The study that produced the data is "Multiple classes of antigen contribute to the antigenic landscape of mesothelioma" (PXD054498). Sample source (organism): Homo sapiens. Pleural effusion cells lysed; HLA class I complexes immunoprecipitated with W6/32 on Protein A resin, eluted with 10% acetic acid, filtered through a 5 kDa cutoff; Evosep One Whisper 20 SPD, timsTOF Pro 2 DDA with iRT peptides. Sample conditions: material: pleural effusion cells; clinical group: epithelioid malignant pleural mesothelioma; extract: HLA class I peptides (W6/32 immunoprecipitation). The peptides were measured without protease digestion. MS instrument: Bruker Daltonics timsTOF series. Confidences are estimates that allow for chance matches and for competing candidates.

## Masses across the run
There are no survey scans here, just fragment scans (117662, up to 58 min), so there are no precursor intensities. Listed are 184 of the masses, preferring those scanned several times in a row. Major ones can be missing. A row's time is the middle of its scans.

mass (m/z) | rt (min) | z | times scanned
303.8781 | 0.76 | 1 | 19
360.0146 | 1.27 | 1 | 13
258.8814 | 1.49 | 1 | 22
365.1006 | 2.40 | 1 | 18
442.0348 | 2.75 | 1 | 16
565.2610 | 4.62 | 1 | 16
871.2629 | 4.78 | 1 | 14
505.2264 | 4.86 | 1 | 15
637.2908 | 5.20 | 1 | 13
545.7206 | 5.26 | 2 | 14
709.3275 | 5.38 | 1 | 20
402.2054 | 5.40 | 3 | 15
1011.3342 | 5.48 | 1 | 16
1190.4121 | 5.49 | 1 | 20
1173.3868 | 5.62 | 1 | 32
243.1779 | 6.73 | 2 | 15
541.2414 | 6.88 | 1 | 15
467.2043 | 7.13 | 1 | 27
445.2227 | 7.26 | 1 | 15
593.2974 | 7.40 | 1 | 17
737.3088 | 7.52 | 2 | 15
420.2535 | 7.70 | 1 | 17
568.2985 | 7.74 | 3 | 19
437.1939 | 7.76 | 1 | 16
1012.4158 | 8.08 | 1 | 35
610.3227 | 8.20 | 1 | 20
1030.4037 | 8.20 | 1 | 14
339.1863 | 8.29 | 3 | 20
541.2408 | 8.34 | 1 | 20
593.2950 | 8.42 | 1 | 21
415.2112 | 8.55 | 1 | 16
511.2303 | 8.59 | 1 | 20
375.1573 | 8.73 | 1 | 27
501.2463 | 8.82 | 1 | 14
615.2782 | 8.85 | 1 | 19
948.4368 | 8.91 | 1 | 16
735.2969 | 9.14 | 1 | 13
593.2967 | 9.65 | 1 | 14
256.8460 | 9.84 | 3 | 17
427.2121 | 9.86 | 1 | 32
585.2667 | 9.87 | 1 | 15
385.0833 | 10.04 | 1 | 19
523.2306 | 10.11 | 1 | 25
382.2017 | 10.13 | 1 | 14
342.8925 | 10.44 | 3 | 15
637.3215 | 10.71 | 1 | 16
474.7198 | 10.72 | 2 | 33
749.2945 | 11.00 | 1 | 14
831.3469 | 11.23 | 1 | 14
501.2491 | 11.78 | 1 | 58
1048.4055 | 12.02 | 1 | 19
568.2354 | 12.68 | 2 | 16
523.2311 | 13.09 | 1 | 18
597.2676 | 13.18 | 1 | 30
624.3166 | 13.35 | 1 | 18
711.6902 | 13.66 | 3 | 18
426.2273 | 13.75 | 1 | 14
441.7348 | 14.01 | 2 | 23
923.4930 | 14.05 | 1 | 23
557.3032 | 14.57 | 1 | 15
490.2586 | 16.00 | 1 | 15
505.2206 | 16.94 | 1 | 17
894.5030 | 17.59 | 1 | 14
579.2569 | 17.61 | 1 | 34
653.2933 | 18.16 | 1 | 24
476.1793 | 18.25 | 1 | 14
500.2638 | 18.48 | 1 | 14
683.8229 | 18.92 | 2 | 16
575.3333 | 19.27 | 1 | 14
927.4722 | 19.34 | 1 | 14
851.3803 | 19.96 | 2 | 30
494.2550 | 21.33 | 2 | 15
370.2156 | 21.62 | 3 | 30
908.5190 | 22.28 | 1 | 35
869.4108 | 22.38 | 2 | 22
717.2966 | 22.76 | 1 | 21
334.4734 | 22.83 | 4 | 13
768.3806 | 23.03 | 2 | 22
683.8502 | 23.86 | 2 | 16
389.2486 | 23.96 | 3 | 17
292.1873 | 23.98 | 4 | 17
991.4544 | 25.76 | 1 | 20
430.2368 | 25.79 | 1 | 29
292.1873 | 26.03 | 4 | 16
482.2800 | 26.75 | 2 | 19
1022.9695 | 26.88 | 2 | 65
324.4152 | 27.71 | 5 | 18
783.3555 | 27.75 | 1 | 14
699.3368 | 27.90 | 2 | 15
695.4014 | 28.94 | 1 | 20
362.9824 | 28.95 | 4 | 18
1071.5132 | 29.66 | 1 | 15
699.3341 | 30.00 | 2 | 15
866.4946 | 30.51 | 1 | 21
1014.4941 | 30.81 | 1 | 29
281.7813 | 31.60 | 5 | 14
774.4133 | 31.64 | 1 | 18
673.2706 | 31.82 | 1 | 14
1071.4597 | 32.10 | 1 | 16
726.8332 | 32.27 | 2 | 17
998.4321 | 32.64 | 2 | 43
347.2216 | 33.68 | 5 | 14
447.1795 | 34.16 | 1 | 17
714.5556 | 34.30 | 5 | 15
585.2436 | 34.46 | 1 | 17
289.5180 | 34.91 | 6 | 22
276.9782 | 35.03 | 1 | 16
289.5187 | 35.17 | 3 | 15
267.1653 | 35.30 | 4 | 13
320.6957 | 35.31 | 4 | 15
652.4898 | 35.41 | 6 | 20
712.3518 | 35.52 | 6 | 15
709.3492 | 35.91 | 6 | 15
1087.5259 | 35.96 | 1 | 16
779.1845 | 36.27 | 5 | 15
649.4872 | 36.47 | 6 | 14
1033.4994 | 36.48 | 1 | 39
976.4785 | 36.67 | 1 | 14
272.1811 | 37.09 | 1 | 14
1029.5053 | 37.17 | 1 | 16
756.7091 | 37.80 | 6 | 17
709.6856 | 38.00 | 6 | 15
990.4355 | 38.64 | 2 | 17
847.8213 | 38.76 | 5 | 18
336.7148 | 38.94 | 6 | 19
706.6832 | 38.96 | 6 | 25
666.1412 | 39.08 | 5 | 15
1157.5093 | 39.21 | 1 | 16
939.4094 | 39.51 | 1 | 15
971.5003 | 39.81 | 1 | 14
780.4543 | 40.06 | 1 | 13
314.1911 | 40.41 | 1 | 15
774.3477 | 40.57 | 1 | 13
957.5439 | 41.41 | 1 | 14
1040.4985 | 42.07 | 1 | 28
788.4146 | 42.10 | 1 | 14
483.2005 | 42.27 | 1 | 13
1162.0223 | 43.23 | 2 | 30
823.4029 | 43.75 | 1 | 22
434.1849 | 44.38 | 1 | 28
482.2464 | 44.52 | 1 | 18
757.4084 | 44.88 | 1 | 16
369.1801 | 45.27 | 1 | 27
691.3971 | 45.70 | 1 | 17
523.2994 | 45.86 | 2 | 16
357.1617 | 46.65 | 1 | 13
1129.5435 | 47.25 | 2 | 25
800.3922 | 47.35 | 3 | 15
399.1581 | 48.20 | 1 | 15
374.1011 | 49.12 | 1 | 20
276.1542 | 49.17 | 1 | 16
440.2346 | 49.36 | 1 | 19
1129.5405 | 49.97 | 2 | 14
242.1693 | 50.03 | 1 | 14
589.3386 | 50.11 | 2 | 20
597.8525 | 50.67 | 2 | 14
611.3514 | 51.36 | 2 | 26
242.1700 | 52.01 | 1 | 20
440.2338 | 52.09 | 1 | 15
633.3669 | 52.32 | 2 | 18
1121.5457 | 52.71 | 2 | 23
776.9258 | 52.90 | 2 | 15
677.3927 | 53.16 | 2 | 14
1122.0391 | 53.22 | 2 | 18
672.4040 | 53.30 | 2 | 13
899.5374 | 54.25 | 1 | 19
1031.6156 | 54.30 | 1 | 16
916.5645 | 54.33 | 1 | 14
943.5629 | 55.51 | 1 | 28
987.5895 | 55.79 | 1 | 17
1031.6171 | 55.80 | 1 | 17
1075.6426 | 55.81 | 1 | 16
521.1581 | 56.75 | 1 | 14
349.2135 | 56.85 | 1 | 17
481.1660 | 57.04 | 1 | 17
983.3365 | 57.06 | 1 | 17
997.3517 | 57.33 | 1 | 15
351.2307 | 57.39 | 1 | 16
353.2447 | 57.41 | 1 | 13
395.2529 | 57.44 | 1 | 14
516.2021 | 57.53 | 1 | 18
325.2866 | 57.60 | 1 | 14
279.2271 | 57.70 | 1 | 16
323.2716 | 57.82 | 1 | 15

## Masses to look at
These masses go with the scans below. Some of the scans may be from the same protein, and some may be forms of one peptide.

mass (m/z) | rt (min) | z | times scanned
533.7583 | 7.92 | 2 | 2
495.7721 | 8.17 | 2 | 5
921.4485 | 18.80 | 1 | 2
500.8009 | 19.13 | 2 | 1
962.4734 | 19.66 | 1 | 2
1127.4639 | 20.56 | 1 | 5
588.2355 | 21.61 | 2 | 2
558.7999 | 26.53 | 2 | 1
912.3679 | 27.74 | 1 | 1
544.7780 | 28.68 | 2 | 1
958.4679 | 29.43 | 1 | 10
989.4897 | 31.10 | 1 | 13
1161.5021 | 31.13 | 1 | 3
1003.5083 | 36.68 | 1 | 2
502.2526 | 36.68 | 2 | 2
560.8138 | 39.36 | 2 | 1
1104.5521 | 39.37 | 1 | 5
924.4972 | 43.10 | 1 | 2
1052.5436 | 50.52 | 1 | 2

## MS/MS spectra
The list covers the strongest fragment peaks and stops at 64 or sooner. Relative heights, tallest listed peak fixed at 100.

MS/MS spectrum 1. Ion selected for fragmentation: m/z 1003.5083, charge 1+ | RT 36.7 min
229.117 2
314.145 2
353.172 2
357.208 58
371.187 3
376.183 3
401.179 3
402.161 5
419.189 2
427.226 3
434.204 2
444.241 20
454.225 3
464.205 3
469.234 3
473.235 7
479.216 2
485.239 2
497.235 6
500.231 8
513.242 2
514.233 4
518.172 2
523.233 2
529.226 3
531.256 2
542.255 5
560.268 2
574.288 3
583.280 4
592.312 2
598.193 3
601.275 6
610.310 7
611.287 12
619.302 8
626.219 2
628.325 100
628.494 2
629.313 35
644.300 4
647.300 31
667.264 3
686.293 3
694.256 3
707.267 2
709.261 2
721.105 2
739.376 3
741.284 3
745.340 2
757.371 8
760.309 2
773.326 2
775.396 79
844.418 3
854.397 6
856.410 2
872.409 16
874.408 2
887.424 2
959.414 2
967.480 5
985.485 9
Possible identities:
1. VEFPSSPQL [0.99]
Source protein: LIM and calponin homology domains-containing protein 1 (LIMCH1, Q9UPQ0)
Identified fragments: 229.117 = b2, 357.208 = y3, 376.183 = b3, 419.189 = internal FPSS, 444.241 = y4, 473.235 = b4, 497.235 = internal PSSPQ, 542.255 = b5-H2O, 560.268 = b5, 610.310 = y6-H2O, 619.302 = a6, 628.325 = y6, 647.300 = b6, 775.396 = y7, 844.418 = a8, 854.397 = b8-H2O, 872.409 = b8, 985.485 = prec-H2O

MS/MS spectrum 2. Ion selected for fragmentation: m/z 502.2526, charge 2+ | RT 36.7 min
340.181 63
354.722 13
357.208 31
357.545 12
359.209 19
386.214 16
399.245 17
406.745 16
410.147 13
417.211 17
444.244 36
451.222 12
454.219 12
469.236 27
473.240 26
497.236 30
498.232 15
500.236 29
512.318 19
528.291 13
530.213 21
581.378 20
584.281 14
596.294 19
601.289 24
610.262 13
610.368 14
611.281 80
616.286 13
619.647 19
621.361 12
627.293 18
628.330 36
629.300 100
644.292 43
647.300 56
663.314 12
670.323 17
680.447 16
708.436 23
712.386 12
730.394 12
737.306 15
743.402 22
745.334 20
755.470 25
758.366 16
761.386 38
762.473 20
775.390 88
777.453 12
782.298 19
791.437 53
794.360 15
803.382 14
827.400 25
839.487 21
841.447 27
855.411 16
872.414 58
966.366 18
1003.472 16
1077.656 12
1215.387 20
The same neutral mass as scan 1, in a different charge state and at about the same time. Recurring here: scan 1's b4, b6, b8, y3, y4, y6 and y7.
Possible identities:
1. VEFPSSPQL [0.99]
Source protein: LIM and calponin homology domains-containing protein 1 (LIMCH1, Q9UPQ0)
Identified fragments: 340.181 = y3-NH3, 357.208 = y3, 444.244 = y4, 473.240 = b4, 497.236 = internal PSSPQ, 498.232 = internal PSSPQ isotope, 628.330 = y6, 629.300 = b6-H2O, 647.300 = b6, 758.366 = y7-NH3, 775.390 = y7, 872.414 = b8

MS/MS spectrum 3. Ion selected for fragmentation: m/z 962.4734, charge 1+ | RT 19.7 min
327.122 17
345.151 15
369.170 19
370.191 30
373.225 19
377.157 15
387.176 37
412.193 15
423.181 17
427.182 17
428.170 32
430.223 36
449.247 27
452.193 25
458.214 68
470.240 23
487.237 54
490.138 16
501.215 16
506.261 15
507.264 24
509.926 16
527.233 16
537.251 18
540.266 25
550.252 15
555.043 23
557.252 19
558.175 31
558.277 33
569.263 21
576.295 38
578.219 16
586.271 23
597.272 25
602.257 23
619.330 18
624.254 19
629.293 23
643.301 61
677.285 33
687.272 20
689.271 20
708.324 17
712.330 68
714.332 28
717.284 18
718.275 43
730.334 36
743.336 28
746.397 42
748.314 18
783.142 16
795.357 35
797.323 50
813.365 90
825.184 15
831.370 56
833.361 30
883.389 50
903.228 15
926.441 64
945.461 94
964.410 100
Possible identities:
1. SEGLAQGSTL [0.99]
Source protein: Tyrosine-protein kinase Mer (MERTK, Q12866)
Identified fragments: 387.176 = b4, 430.223 = a5, 458.214 = b5, 487.237 = y5-H2O, 558.277 = y6-H2O, 569.263 = b6-NH3, 576.295 = y6, 586.271 = b6, 643.301 = b7, 712.330 = b8-H2O, 730.334 = b8, 746.397 = y8, 813.365 = b9-H2O, 831.370 = b9, 945.461 = prec-NH3

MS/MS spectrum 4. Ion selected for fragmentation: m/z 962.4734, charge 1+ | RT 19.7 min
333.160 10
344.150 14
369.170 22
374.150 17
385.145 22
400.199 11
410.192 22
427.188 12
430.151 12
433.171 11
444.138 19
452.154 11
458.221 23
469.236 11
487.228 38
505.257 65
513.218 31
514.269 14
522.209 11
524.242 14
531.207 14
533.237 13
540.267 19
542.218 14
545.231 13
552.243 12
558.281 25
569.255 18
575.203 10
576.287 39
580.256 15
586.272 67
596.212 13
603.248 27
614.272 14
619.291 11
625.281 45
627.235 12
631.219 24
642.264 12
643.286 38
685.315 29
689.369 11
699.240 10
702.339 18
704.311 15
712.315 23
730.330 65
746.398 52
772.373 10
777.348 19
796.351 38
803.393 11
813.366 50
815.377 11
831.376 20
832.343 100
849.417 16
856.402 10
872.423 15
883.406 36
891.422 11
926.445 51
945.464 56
Same precursor as scan 3 and at about the same time. Shared peaks include that scan's b5, b6, b8, b9, y6 and y8.
Possible identities:
1. SEGLAQGSTL [0.99]
Source protein: Tyrosine-protein kinase Mer (MERTK, Q12866)
Identified fragments: 344.150 = internal AQGS, 458.221 = b5, 505.257 = y5, 558.281 = y6-H2O, 569.255 = b6-NH3, 576.287 = y6, 586.272 = b6, 625.281 = b7-H2O, 689.369 = y7, 702.339 = a8, 712.315 = b8-H2O, 730.330 = b8, 746.398 = y8, 813.366 = b9-H2O, 831.376 = b9

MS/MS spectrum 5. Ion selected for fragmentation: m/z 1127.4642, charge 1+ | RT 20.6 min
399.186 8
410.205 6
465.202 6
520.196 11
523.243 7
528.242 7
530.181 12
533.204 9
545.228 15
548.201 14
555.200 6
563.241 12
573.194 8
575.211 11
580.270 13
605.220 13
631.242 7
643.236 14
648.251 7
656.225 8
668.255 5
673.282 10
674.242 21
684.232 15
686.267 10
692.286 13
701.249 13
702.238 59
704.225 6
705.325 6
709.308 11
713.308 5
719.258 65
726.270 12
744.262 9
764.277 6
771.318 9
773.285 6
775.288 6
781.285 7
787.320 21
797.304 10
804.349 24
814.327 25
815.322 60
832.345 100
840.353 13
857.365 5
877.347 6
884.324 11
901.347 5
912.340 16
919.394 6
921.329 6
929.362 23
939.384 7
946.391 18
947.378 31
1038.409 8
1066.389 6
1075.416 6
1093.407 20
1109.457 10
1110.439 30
Possible identities:
1. ATDMEGNLNY [0.99]
Source protein: Cadherin-4 (CDH4, P55283)
Identified fragments: 520.196 = a5, 523.243 = y4, 530.181 = b5-H2O, 548.201 = b5, 563.241 = y5-NH3, 580.270 = y5, 605.220 = b6, 692.286 = y6-NH3, 701.249 = b7-H2O, 702.238 = b7-NH3, 709.308 = y6, 719.258 = b7, 804.349 = a8, 814.327 = b8-H2O, 815.322 = b8-NH3, 832.345 = b8, 840.353 = y7, 929.362 = b9-NH3, 946.391 = b9, 1038.409 = y9-H2O, 1109.457 = prec-H2O, 1110.439 = prec-NH3

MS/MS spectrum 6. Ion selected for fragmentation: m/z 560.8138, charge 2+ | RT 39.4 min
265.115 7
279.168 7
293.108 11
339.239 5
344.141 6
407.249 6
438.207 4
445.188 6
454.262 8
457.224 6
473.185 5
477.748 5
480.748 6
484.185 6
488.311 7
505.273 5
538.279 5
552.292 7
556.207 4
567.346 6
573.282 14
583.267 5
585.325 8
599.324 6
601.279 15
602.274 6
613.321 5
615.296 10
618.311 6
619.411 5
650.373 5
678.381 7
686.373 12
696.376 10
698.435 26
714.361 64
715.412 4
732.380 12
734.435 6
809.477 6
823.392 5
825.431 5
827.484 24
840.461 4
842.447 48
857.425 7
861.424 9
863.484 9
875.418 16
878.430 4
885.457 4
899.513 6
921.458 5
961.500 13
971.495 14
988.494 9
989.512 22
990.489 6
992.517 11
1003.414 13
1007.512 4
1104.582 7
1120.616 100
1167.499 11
Possible identities:
1. KEEDVLKFL [0.99]
Source protein: Small ribosomal subunit protein uS2B (RPSA2, A0A8I5KQE6) (or a close relative)
Identified fragments: 279.168 = y2, 344.141 = internal EDV, 407.249 = y3, 457.224 = internal EDVL, 473.185 = internal EEDV, 484.185 = b4-H2O, 488.311 = internal VLKF, 552.292 = prec-NH3²⁺, 573.282 = a5, 583.267 = b5-H2O, 601.279 = b5, 602.274 = b5 isotope, 619.411 = y5, 686.373 = a6, 714.361 = b6, 734.435 = y6, 825.431 = b7-NH3, 842.447 = b7, 863.484 = y7, 971.495 = b8-H2O, 989.512 = b8, 992.517 = y8, 1120.616 = prec

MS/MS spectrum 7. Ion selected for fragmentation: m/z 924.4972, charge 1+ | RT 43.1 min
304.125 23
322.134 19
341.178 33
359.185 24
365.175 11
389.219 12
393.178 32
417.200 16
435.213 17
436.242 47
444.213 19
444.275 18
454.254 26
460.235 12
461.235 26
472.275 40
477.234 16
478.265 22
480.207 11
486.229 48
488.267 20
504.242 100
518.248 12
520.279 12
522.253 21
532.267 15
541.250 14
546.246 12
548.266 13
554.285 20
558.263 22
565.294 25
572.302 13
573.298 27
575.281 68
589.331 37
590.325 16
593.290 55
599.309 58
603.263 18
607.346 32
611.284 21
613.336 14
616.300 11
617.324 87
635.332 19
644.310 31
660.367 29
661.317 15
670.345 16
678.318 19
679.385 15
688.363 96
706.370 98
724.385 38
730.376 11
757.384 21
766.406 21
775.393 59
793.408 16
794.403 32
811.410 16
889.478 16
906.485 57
Possible identities:
1. LSLGTYASL [0.98]
Source protein: LIM domain and actin-binding protein 1 (LIMA1, Q9UHB6)
Identified fragments: 304.125 = internal GTY-H2O, 322.134 = internal GTY, 359.185 = internal SLGT, 393.178 = internal GTYA, 435.213 = y4-H2O, 444.275 = a5, 454.254 = b5-H2O, 472.275 = b5, 554.285 = y5, 593.290 = y6-H2O, 607.346 = a6, 611.284 = y6, 617.324 = b6-H2O, 635.332 = b6, 688.363 = b7-H2O, 706.370 = b7, 724.385 = y7, 775.393 = b8-H2O, 793.408 = b8, 811.410 = y8, 906.485 = prec-H2O

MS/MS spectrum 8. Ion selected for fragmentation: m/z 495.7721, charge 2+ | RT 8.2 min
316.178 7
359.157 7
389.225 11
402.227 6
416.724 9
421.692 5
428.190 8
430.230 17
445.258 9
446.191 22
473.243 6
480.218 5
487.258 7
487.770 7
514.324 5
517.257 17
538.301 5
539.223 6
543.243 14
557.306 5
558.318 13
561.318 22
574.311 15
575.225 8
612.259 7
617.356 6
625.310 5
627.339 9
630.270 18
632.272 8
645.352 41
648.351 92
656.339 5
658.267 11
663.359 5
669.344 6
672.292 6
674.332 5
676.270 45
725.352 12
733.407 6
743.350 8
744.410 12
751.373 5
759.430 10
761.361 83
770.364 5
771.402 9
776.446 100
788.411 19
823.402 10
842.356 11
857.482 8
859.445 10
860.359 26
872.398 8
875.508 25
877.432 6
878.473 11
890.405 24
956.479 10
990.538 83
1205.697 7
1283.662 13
Possible identities:
1. DVKSKTEAL [0.99]
Source protein: Coatomer subunit beta (COPB1, P53618)
Identified fragments: 402.227 = a4, 430.230 = b4, 487.258 = prec-NH3²⁺, 558.318 = b5, 561.318 = y5, 648.351 = y6, 759.430 = y7-NH3, 776.446 = y7, 788.411 = b7, 859.445 = b8, 875.508 = y8, 990.538 = prec

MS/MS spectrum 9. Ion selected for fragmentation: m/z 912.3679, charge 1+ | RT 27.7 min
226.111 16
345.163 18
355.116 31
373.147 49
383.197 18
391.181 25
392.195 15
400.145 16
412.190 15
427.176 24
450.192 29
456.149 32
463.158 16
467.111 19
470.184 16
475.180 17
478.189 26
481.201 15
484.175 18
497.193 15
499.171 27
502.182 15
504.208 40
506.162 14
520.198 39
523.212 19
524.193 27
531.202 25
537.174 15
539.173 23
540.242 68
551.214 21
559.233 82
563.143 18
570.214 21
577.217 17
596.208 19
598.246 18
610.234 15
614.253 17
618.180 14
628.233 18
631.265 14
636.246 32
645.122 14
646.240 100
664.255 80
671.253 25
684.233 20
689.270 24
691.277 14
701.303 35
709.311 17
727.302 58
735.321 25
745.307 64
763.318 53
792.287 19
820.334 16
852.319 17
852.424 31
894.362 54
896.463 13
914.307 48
Possible identities:
1. GEGEFGSVM [0.99]
Source protein: Tyrosine-protein kinase Mer (MERTK, Q12866)
Identified fragments: 355.116 = b4-H2O, 502.182 = b5-H2O, 520.198 = b5, 540.242 = y5, 577.217 = b6, 646.240 = b7-H2O, 664.255 = b7, 735.321 = a8, 745.307 = b8-H2O, 763.318 = b8, 894.362 = prec-H2O

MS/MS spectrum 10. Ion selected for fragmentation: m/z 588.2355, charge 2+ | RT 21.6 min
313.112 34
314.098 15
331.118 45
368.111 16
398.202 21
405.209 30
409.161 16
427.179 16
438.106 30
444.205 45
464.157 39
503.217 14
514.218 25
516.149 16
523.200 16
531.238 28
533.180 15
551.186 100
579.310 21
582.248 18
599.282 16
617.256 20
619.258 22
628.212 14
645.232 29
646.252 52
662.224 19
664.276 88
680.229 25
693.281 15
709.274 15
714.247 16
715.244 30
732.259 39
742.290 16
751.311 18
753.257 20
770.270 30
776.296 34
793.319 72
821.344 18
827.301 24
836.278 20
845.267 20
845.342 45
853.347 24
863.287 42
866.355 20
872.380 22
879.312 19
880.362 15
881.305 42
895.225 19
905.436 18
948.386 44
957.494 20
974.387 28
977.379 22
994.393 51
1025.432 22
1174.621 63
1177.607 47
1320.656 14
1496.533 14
Possible identities: unidentified

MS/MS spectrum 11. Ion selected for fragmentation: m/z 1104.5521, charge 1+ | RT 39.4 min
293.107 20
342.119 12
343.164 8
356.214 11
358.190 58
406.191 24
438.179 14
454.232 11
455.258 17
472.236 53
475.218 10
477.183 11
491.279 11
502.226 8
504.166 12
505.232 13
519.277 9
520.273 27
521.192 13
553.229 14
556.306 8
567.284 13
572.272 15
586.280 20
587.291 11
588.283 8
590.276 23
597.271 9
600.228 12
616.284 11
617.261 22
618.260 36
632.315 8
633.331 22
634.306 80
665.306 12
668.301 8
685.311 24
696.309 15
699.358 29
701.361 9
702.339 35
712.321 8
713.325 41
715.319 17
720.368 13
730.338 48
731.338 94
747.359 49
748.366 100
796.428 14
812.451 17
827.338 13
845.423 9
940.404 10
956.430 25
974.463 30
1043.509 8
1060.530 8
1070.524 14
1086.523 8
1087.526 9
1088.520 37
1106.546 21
Possible identities:
1. YEILNNPEL [0.99]
Source protein: 14-3-3 protein theta (YWHAQ, P27348)
Identified fragments: 293.107 = b2, 356.214 = internal EIL, 358.190 = y3, 406.191 = b3, 454.232 = y4-H2O, 455.258 = internal ILNN, 472.236 = y4, 491.279 = a4, 519.277 = b4, 586.280 = y5, 587.291 = y5 isotope, 616.284 = b5-NH3, 633.331 = b5, 699.358 = y6, 730.338 = b6-NH3, 747.359 = b6, 812.451 = y7, 956.430 = b8-NH3, 1086.523 = prec-H2O, 1087.526 = prec-NH3

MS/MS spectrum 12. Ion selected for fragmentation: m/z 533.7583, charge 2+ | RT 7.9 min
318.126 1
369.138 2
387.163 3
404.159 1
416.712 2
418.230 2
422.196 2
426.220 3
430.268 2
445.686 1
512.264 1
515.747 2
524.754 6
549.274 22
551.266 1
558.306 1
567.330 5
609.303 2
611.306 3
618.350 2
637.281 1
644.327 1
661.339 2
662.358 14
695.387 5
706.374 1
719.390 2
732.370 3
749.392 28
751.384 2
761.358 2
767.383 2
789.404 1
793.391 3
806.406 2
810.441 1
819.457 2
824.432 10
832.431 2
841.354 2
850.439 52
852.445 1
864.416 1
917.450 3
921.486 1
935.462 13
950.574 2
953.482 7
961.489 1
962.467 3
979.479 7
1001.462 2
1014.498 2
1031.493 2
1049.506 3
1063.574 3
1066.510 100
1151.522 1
Possible identities:
1. SETSIKDRM [0.99]
Source protein: LIM domain and actin-binding protein 1 (LIMA1, Q9UHB6)
Identified fragments: 318.126 = b3, 404.159 = y3-NH3, 416.712 = y7-H2O²⁺, 430.268 = internal TSIK, 524.754 = prec-H2O²⁺, 549.274 = y4, 662.358 = y5, 732.370 = y6-NH3, 749.392 = y6, 761.358 = b7, 832.431 = y7-H2O, 850.439 = y7, 917.450 = b8, 979.479 = y8, 1066.510 = prec

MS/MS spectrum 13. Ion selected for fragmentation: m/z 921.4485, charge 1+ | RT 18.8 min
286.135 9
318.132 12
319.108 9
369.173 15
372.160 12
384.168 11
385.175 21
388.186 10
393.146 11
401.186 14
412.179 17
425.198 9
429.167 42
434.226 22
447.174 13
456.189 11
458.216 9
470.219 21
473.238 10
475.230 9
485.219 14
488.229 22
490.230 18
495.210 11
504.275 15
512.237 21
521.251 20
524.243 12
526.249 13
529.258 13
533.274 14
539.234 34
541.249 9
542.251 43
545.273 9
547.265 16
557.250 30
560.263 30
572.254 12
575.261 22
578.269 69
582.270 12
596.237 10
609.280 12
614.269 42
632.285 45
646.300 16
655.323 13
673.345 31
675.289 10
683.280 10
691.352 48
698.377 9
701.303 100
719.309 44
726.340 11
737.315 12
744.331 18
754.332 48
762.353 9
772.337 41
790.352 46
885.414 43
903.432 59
Possible identities:
1. TELGSSGSAL [0.99]
Source protein: LIM domain and actin-binding protein 1 (LIMA1, Q9UHB6)
Identified fragments: 434.226 = y5, 470.219 = b5-H2O, 488.229 = b5, 521.251 = y6, 547.265 = a6, 557.250 = b6-H2O, 560.263 = y7-H2O, 575.261 = b6, 578.269 = y7, 614.269 = b7-H2O, 632.285 = b7, 673.345 = y8-H2O, 691.352 = y8, 701.303 = b8-H2O, 719.309 = b8, 762.353 = a9, 772.337 = b9-H2O, 790.352 = b9, 903.432 = prec-H2O

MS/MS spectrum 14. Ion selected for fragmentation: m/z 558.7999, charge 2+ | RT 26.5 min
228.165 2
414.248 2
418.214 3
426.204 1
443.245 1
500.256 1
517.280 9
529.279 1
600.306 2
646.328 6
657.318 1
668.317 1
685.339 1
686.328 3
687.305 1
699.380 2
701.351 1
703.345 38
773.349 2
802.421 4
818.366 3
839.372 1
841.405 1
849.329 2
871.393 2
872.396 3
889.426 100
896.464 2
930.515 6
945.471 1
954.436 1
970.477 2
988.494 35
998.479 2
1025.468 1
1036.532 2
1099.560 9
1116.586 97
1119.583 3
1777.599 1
Possible identities:
1. KVWGEVGRW [0.99]
Source protein: Peroxisomal membrane protein PEX16 (PEX16, Q9Y5Y5)
Identified fragments: 228.165 = b2, 414.248 = b3, 418.214 = y3, 500.256 = y4-NH3, 517.280 = y4, 600.306 = b5, 646.328 = y5, 685.339 = y6-H2O, 686.328 = y6-NH3, 699.380 = b6, 703.345 = y6, 871.393 = y7-H2O, 872.396 = y7-NH3, 889.426 = y7, 970.477 = y8-H2O, 988.494 = y8, 1116.586 = prec

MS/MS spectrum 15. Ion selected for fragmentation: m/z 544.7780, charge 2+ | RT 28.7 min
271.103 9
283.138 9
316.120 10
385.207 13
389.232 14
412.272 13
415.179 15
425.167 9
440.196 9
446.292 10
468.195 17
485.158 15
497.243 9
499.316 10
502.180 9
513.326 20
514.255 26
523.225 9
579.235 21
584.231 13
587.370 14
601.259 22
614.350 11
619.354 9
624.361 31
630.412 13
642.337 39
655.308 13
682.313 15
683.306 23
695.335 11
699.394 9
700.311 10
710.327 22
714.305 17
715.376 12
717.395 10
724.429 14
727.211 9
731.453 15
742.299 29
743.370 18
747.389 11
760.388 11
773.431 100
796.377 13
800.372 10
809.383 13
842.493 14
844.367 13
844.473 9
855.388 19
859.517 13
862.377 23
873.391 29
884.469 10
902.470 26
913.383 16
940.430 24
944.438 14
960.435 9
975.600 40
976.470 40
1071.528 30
Possible identities:
1. WEGEVVKEL [0.99]
Source protein: LIM domain and actin-binding protein 1 (LIMA1, Q9UHB6)
Identified fragments: 316.120 = b2, 385.207 = internal GEVV, 389.232 = y3, 415.179 = internal EGEV, 502.180 = b4, 587.370 = y5, 601.259 = b5, 682.313 = b6-H2O, 699.394 = y6-NH3, 700.311 = b6, 773.431 = y7, 884.469 = y8-H2O, 902.470 = y8, 940.430 = b8-NH3
Further peaks fit a co-eluting peptide: VEQTAIKVSL, charge 2, m/z 544.32; its peaks: 446.292 = y4, 630.412 = y6, 642.337 = b6, 731.453 = y7, 859.517 = y8

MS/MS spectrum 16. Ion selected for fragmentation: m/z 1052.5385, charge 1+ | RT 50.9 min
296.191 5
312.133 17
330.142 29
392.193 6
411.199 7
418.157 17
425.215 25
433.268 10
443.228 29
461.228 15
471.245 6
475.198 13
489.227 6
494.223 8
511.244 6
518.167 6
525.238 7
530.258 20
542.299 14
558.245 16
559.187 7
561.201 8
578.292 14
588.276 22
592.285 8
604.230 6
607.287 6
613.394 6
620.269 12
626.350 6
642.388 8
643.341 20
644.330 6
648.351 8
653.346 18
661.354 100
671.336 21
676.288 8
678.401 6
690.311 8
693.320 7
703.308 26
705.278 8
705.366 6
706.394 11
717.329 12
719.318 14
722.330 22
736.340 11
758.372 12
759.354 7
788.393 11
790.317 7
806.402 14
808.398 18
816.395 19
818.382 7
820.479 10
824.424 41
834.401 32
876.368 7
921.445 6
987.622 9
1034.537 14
Possible identities:
1. VEYPMTLSL [0.90]
Source protein: Biliverdin reductase A (BLVRA, P53004)
Identified fragments: 312.133 = internal PMT-H2O, 330.142 = internal PMT, 392.193 = b3, 433.268 = y4, 443.228 = internal PMTL, 489.227 = b4, 530.258 = internal PMTLS, 592.285 = a5, 620.269 = b5, 643.341 = y6-H2O, 661.354 = y6, 703.308 = b6-H2O, 806.402 = y7-H2O, 816.395 = b7-H2O, 824.424 = y7, 834.401 = b7, 921.445 = b8, 1034.537 = prec-H2O

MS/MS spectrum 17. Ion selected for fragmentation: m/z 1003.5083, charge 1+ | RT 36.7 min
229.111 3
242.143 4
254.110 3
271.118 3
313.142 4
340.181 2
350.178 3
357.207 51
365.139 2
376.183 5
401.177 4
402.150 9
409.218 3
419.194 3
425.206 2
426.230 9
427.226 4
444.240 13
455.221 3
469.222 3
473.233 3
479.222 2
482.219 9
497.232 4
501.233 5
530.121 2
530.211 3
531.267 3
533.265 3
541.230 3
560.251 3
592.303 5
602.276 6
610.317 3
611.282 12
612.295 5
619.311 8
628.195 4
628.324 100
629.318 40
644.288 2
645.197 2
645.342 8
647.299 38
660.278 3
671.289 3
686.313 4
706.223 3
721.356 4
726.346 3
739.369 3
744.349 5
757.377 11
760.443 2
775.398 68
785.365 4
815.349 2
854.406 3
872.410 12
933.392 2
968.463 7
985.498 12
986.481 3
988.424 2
The same precursor as scan 1 and at about the same time. Recurring here: scan 1's b3, b4, b6, b8, y3, y4, y6 and y7.
Possible identities:
1. VEFPSSPQL [0.99]
Source protein: LIM and calponin homology domains-containing protein 1 (LIMCH1, Q9UPQ0)
Identified fragments: 229.111 = b2, 242.143 = y2-H2O, 313.142 = internal SPQ, 357.207 = y3, 376.183 = b3, 419.194 = internal FPSS, 426.230 = y4-H2O, 427.226 = y4-NH3, 444.240 = y4, 455.221 = b4-H2O, 473.233 = b4, 497.232 = internal PSSPQ, 531.267 = y5, 560.251 = b5, 610.317 = y6-H2O, 611.282 = y6-NH3, 612.295 = y6-NH3 isotope, 619.311 = a6, 628.324 = y6, 629.318 = y6 isotope, 647.299 = b6, 726.346 = b7-H2O, 744.349 = b7, 757.377 = y7-H2O, 775.398 = y7, 854.406 = b8-H2O, 872.410 = b8, 985.498 = prec-H2O, 986.481 = prec-NH3

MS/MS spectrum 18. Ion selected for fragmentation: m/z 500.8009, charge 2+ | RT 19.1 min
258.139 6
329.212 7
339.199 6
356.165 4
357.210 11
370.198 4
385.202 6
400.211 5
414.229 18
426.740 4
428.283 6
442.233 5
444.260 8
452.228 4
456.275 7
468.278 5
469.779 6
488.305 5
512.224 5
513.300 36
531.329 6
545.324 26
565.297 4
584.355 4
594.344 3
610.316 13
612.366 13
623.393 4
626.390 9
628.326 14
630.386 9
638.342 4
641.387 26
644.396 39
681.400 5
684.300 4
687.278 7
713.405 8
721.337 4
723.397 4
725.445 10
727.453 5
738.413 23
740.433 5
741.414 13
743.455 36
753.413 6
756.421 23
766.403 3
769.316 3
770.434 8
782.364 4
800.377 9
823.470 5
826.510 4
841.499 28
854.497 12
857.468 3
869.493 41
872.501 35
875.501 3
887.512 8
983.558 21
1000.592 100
Possible identities:
1. KEVVGKDLL [0.99]
Source protein: Biliverdin reductase A (BLVRA, P53004)
Identified fragments: 258.139 = b2, 329.212 = a3, 339.199 = b3-H2O, 357.210 = b3, 370.198 = b7-NH3²⁺, 385.202 = internal EVVG, 400.211 = internal VGKD, 414.229 = internal GKDL, 426.740 = b8-NH3²⁺, 428.283 = a4, 456.275 = b4, 488.305 = y4, 513.300 = b5, 545.324 = y5, 623.393 = b6-H2O, 626.390 = y6-H2O, 641.387 = b6, 644.396 = y6, 725.445 = y7-H2O, 738.413 = b7-H2O, 743.455 = y7, 756.421 = b7, 841.499 = a8, 854.497 = y8-H2O, 869.493 = b8, 872.501 = y8, 1000.592 = prec

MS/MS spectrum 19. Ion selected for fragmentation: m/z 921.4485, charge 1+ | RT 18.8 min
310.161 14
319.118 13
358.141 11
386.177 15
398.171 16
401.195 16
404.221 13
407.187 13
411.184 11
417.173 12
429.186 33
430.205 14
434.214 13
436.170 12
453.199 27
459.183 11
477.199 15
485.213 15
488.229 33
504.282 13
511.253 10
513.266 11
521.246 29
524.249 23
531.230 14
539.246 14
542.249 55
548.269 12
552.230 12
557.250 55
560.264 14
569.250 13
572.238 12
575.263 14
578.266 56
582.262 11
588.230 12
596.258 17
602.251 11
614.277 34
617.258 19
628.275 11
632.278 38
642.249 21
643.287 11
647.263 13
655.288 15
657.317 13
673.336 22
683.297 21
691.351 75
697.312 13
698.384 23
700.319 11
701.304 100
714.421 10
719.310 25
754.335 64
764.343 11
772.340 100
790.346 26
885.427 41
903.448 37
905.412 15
The same precursor as scan 13 and at about the same time. Shared peaks include scan 13's b5, b6, b7, b8, b9, y6, y7 and y8.
Possible identities:
1. TELGSSGSAL [0.99]
Source protein: LIM domain and actin-binding protein 1 (LIMA1, Q9UHB6)
Identified fragments: 319.118 = internal SSGS, 401.195 = b4, 434.214 = y5, 488.229 = b5, 521.246 = y6, 557.250 = b6-H2O, 560.264 = y7-H2O, 575.263 = b6, 578.266 = y7, 614.277 = b7-H2O, 632.278 = b7, 673.336 = y8-H2O, 691.351 = y8, 701.304 = b8-H2O, 719.310 = b8, 772.340 = b9-H2O, 790.346 = b9, 903.448 = prec-H2O

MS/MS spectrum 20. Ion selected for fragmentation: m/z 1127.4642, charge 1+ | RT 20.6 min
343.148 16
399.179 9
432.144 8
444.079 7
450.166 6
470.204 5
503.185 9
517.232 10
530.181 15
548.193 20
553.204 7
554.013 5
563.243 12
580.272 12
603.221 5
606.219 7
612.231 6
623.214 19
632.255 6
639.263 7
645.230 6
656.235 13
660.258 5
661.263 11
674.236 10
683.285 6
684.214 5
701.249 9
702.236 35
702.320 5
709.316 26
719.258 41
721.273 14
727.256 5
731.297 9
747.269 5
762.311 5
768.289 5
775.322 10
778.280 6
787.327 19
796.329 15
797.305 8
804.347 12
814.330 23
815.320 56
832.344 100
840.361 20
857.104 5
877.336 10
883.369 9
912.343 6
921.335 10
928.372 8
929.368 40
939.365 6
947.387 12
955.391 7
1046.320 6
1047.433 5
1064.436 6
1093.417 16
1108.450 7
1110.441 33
The same precursor as scan 5 and at about the same time. Shared peaks include that scan's b5, b7, b8, y5, y6 and y7.
Possible identities:
1. ATDMEGNLNY [0.99]
Source protein: Cadherin-4 (CDH4, P55283)
Identified fragments: 530.181 = b5-H2O, 548.193 = b5, 563.243 = y5-NH3, 580.272 = y5, 701.249 = b7-H2O, 702.236 = b7-NH3, 709.316 = y6, 719.258 = b7, 804.347 = a8, 814.330 = b8-H2O, 815.320 = b8-NH3, 832.344 = b8, 840.361 = y7, 928.372 = b9-H2O, 929.368 = b9-NH3, 955.391 = y8, 1110.441 = prec-NH3

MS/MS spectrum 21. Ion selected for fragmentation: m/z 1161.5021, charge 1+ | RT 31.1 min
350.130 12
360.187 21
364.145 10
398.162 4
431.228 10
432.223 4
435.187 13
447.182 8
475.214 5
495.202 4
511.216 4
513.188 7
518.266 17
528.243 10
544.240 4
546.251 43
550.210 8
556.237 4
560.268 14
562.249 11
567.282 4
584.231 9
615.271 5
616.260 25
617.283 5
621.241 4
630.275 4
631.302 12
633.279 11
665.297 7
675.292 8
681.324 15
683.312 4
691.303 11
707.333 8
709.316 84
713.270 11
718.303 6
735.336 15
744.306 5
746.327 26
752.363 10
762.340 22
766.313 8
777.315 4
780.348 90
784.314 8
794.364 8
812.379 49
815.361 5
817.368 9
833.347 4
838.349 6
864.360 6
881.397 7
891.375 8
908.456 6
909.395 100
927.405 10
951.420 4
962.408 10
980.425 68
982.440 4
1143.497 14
Possible identities:
1. FSDPVYAEAY [0.99]
Source protein: Coatomer subunit beta (COPB1, P53618)
Identified fragments: 350.130 = b3, 360.187 = internal PVY, 364.145 = y3-H2O, 431.228 = internal PVYA, 435.187 = y4-H2O, 447.182 = b4, 475.214 = internal DPVY, 528.243 = b5-H2O, 546.251 = b5, 560.268 = internal PVYAE, 616.260 = y5, 631.302 = internal PVYAEA, 681.324 = a6, 691.303 = b6-H2O, 709.316 = b6, 752.363 = a7, 762.340 = b7-H2O, 780.348 = b7, 794.364 = y7-H2O, 812.379 = y7, 881.397 = a8, 891.375 = b8-H2O, 909.395 = b8, 927.405 = y8, 962.408 = b9-H2O, 980.425 = b9, 1143.497 = prec-H2O

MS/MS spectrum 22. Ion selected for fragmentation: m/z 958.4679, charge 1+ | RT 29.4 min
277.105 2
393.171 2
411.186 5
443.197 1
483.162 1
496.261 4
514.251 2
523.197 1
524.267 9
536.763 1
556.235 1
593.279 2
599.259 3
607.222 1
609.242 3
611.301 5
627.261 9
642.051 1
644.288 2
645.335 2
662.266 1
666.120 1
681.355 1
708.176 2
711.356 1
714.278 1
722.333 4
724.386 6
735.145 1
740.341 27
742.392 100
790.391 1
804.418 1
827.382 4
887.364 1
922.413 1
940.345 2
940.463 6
Possible identities:
1. SEPPSEISL [0.99]
Source protein: Coatomer subunit beta (COPB1, P53618)
Identified fragments: 393.171 = b4-H2O, 411.186 = b4, 514.251 = internal PSEIS, 524.267 = internal PPSEI, 599.259 = a6, 609.242 = b6-H2O, 611.301 = internal PPSEIS, 627.261 = b6, 645.335 = y6, 722.333 = b7-H2O, 724.386 = y7-H2O, 740.341 = b7, 742.392 = y7, 827.382 = b8, 940.463 = prec-H2O

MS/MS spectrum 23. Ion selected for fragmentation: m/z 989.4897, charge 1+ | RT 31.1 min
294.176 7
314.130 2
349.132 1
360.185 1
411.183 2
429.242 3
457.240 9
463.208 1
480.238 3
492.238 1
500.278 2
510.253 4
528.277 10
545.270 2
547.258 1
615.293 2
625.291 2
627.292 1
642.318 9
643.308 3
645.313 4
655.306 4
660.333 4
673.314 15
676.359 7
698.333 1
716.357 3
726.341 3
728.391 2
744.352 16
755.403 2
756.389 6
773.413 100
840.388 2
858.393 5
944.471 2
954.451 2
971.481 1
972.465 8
Possible identities:
1. SEPPVYANL [0.99]
Source protein: Transcription factor Jun (JUN, P05412)
Identified fragments: 294.176 = internal PPV, 314.130 = b3, 360.185 = internal PVY, 411.183 = b4, 457.240 = internal PPVY, 463.208 = y4-NH3, 480.238 = y4, 492.238 = b5-H2O, 510.253 = b5, 528.277 = internal PPVYA, 545.270 = internal PVYAN, 642.318 = internal PPVYAN, 645.313 = a6, 655.306 = b6-H2O, 673.314 = b6, 676.359 = y6, 716.357 = a7, 726.341 = b7-H2O, 744.352 = b7, 756.389 = y7-NH3, 773.413 = y7, 840.388 = b8-H2O, 858.393 = b8, 971.481 = prec-H2O, 972.465 = prec-NH3

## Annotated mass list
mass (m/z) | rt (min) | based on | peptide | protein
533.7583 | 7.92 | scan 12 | SETSIKDRM | LIMA1
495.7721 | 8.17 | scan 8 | DVKSKTEAL | COPB1
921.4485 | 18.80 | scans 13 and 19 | TELGSSGSAL | LIMA1
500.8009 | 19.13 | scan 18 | KEVVGKDLL | BLVRA
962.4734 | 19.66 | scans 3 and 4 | SEGLAQGSTL | MERTK
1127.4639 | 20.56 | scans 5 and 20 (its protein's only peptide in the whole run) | ATDMEGNLNY | CDH4 (rests on one peptide)
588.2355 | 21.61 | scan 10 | unassigned | -
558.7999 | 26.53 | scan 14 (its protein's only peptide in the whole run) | KVWGEVGRW | PEX16 (rests on one peptide)
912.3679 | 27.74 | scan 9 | GEGEFGSVM | MERTK
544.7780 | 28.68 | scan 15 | WEGEVVKEL | LIMA1
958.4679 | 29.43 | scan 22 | SEPPSEISL | COPB1
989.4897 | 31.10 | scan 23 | SEPPVYANL | JUN
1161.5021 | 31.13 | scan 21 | FSDPVYAEAY | COPB1
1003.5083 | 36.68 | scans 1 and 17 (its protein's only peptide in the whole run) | VEFPSSPQL | LIMCH1 (rests on one peptide)
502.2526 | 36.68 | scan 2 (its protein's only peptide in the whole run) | VEFPSSPQL | LIMCH1 (rests on one peptide)
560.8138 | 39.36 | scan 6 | KEEDVLKFL | RPSA2 (or a close relative)
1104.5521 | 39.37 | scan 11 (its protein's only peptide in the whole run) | YEILNNPEL | YWHAQ (rests on one peptide)
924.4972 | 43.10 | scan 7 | LSLGTYASL | LIMA1
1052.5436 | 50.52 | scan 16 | VEYPMTLSL | BLVRA

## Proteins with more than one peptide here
- Scans 3, 4 and 9: 2 peptides of Tyrosine-protein kinase Mer (MERTK, Q12866). These scans cover residues 594-602 and 881-890 of its 999 residues.
- Scans 7, 12, 13, 15 and 19: 4 peptides of LIM domain and actin-binding protein 1 (LIMA1, Q9UHB6). These scans cover residues 263-271, 424-432, 536-545 and 732-740 of its 759 residues.
- Scans 8, 21 and 22: 3 peptides of Coatomer subunit beta (COPB1, P53618). These scans cover residues 18-26, 34-42 and 722-731 of its 953 residues.
- Scans 16 and 18: 2 peptides of Biliverdin reductase A (BLVRA, P53004). These scans cover residues 96-104 and 138-146 of its 296 residues.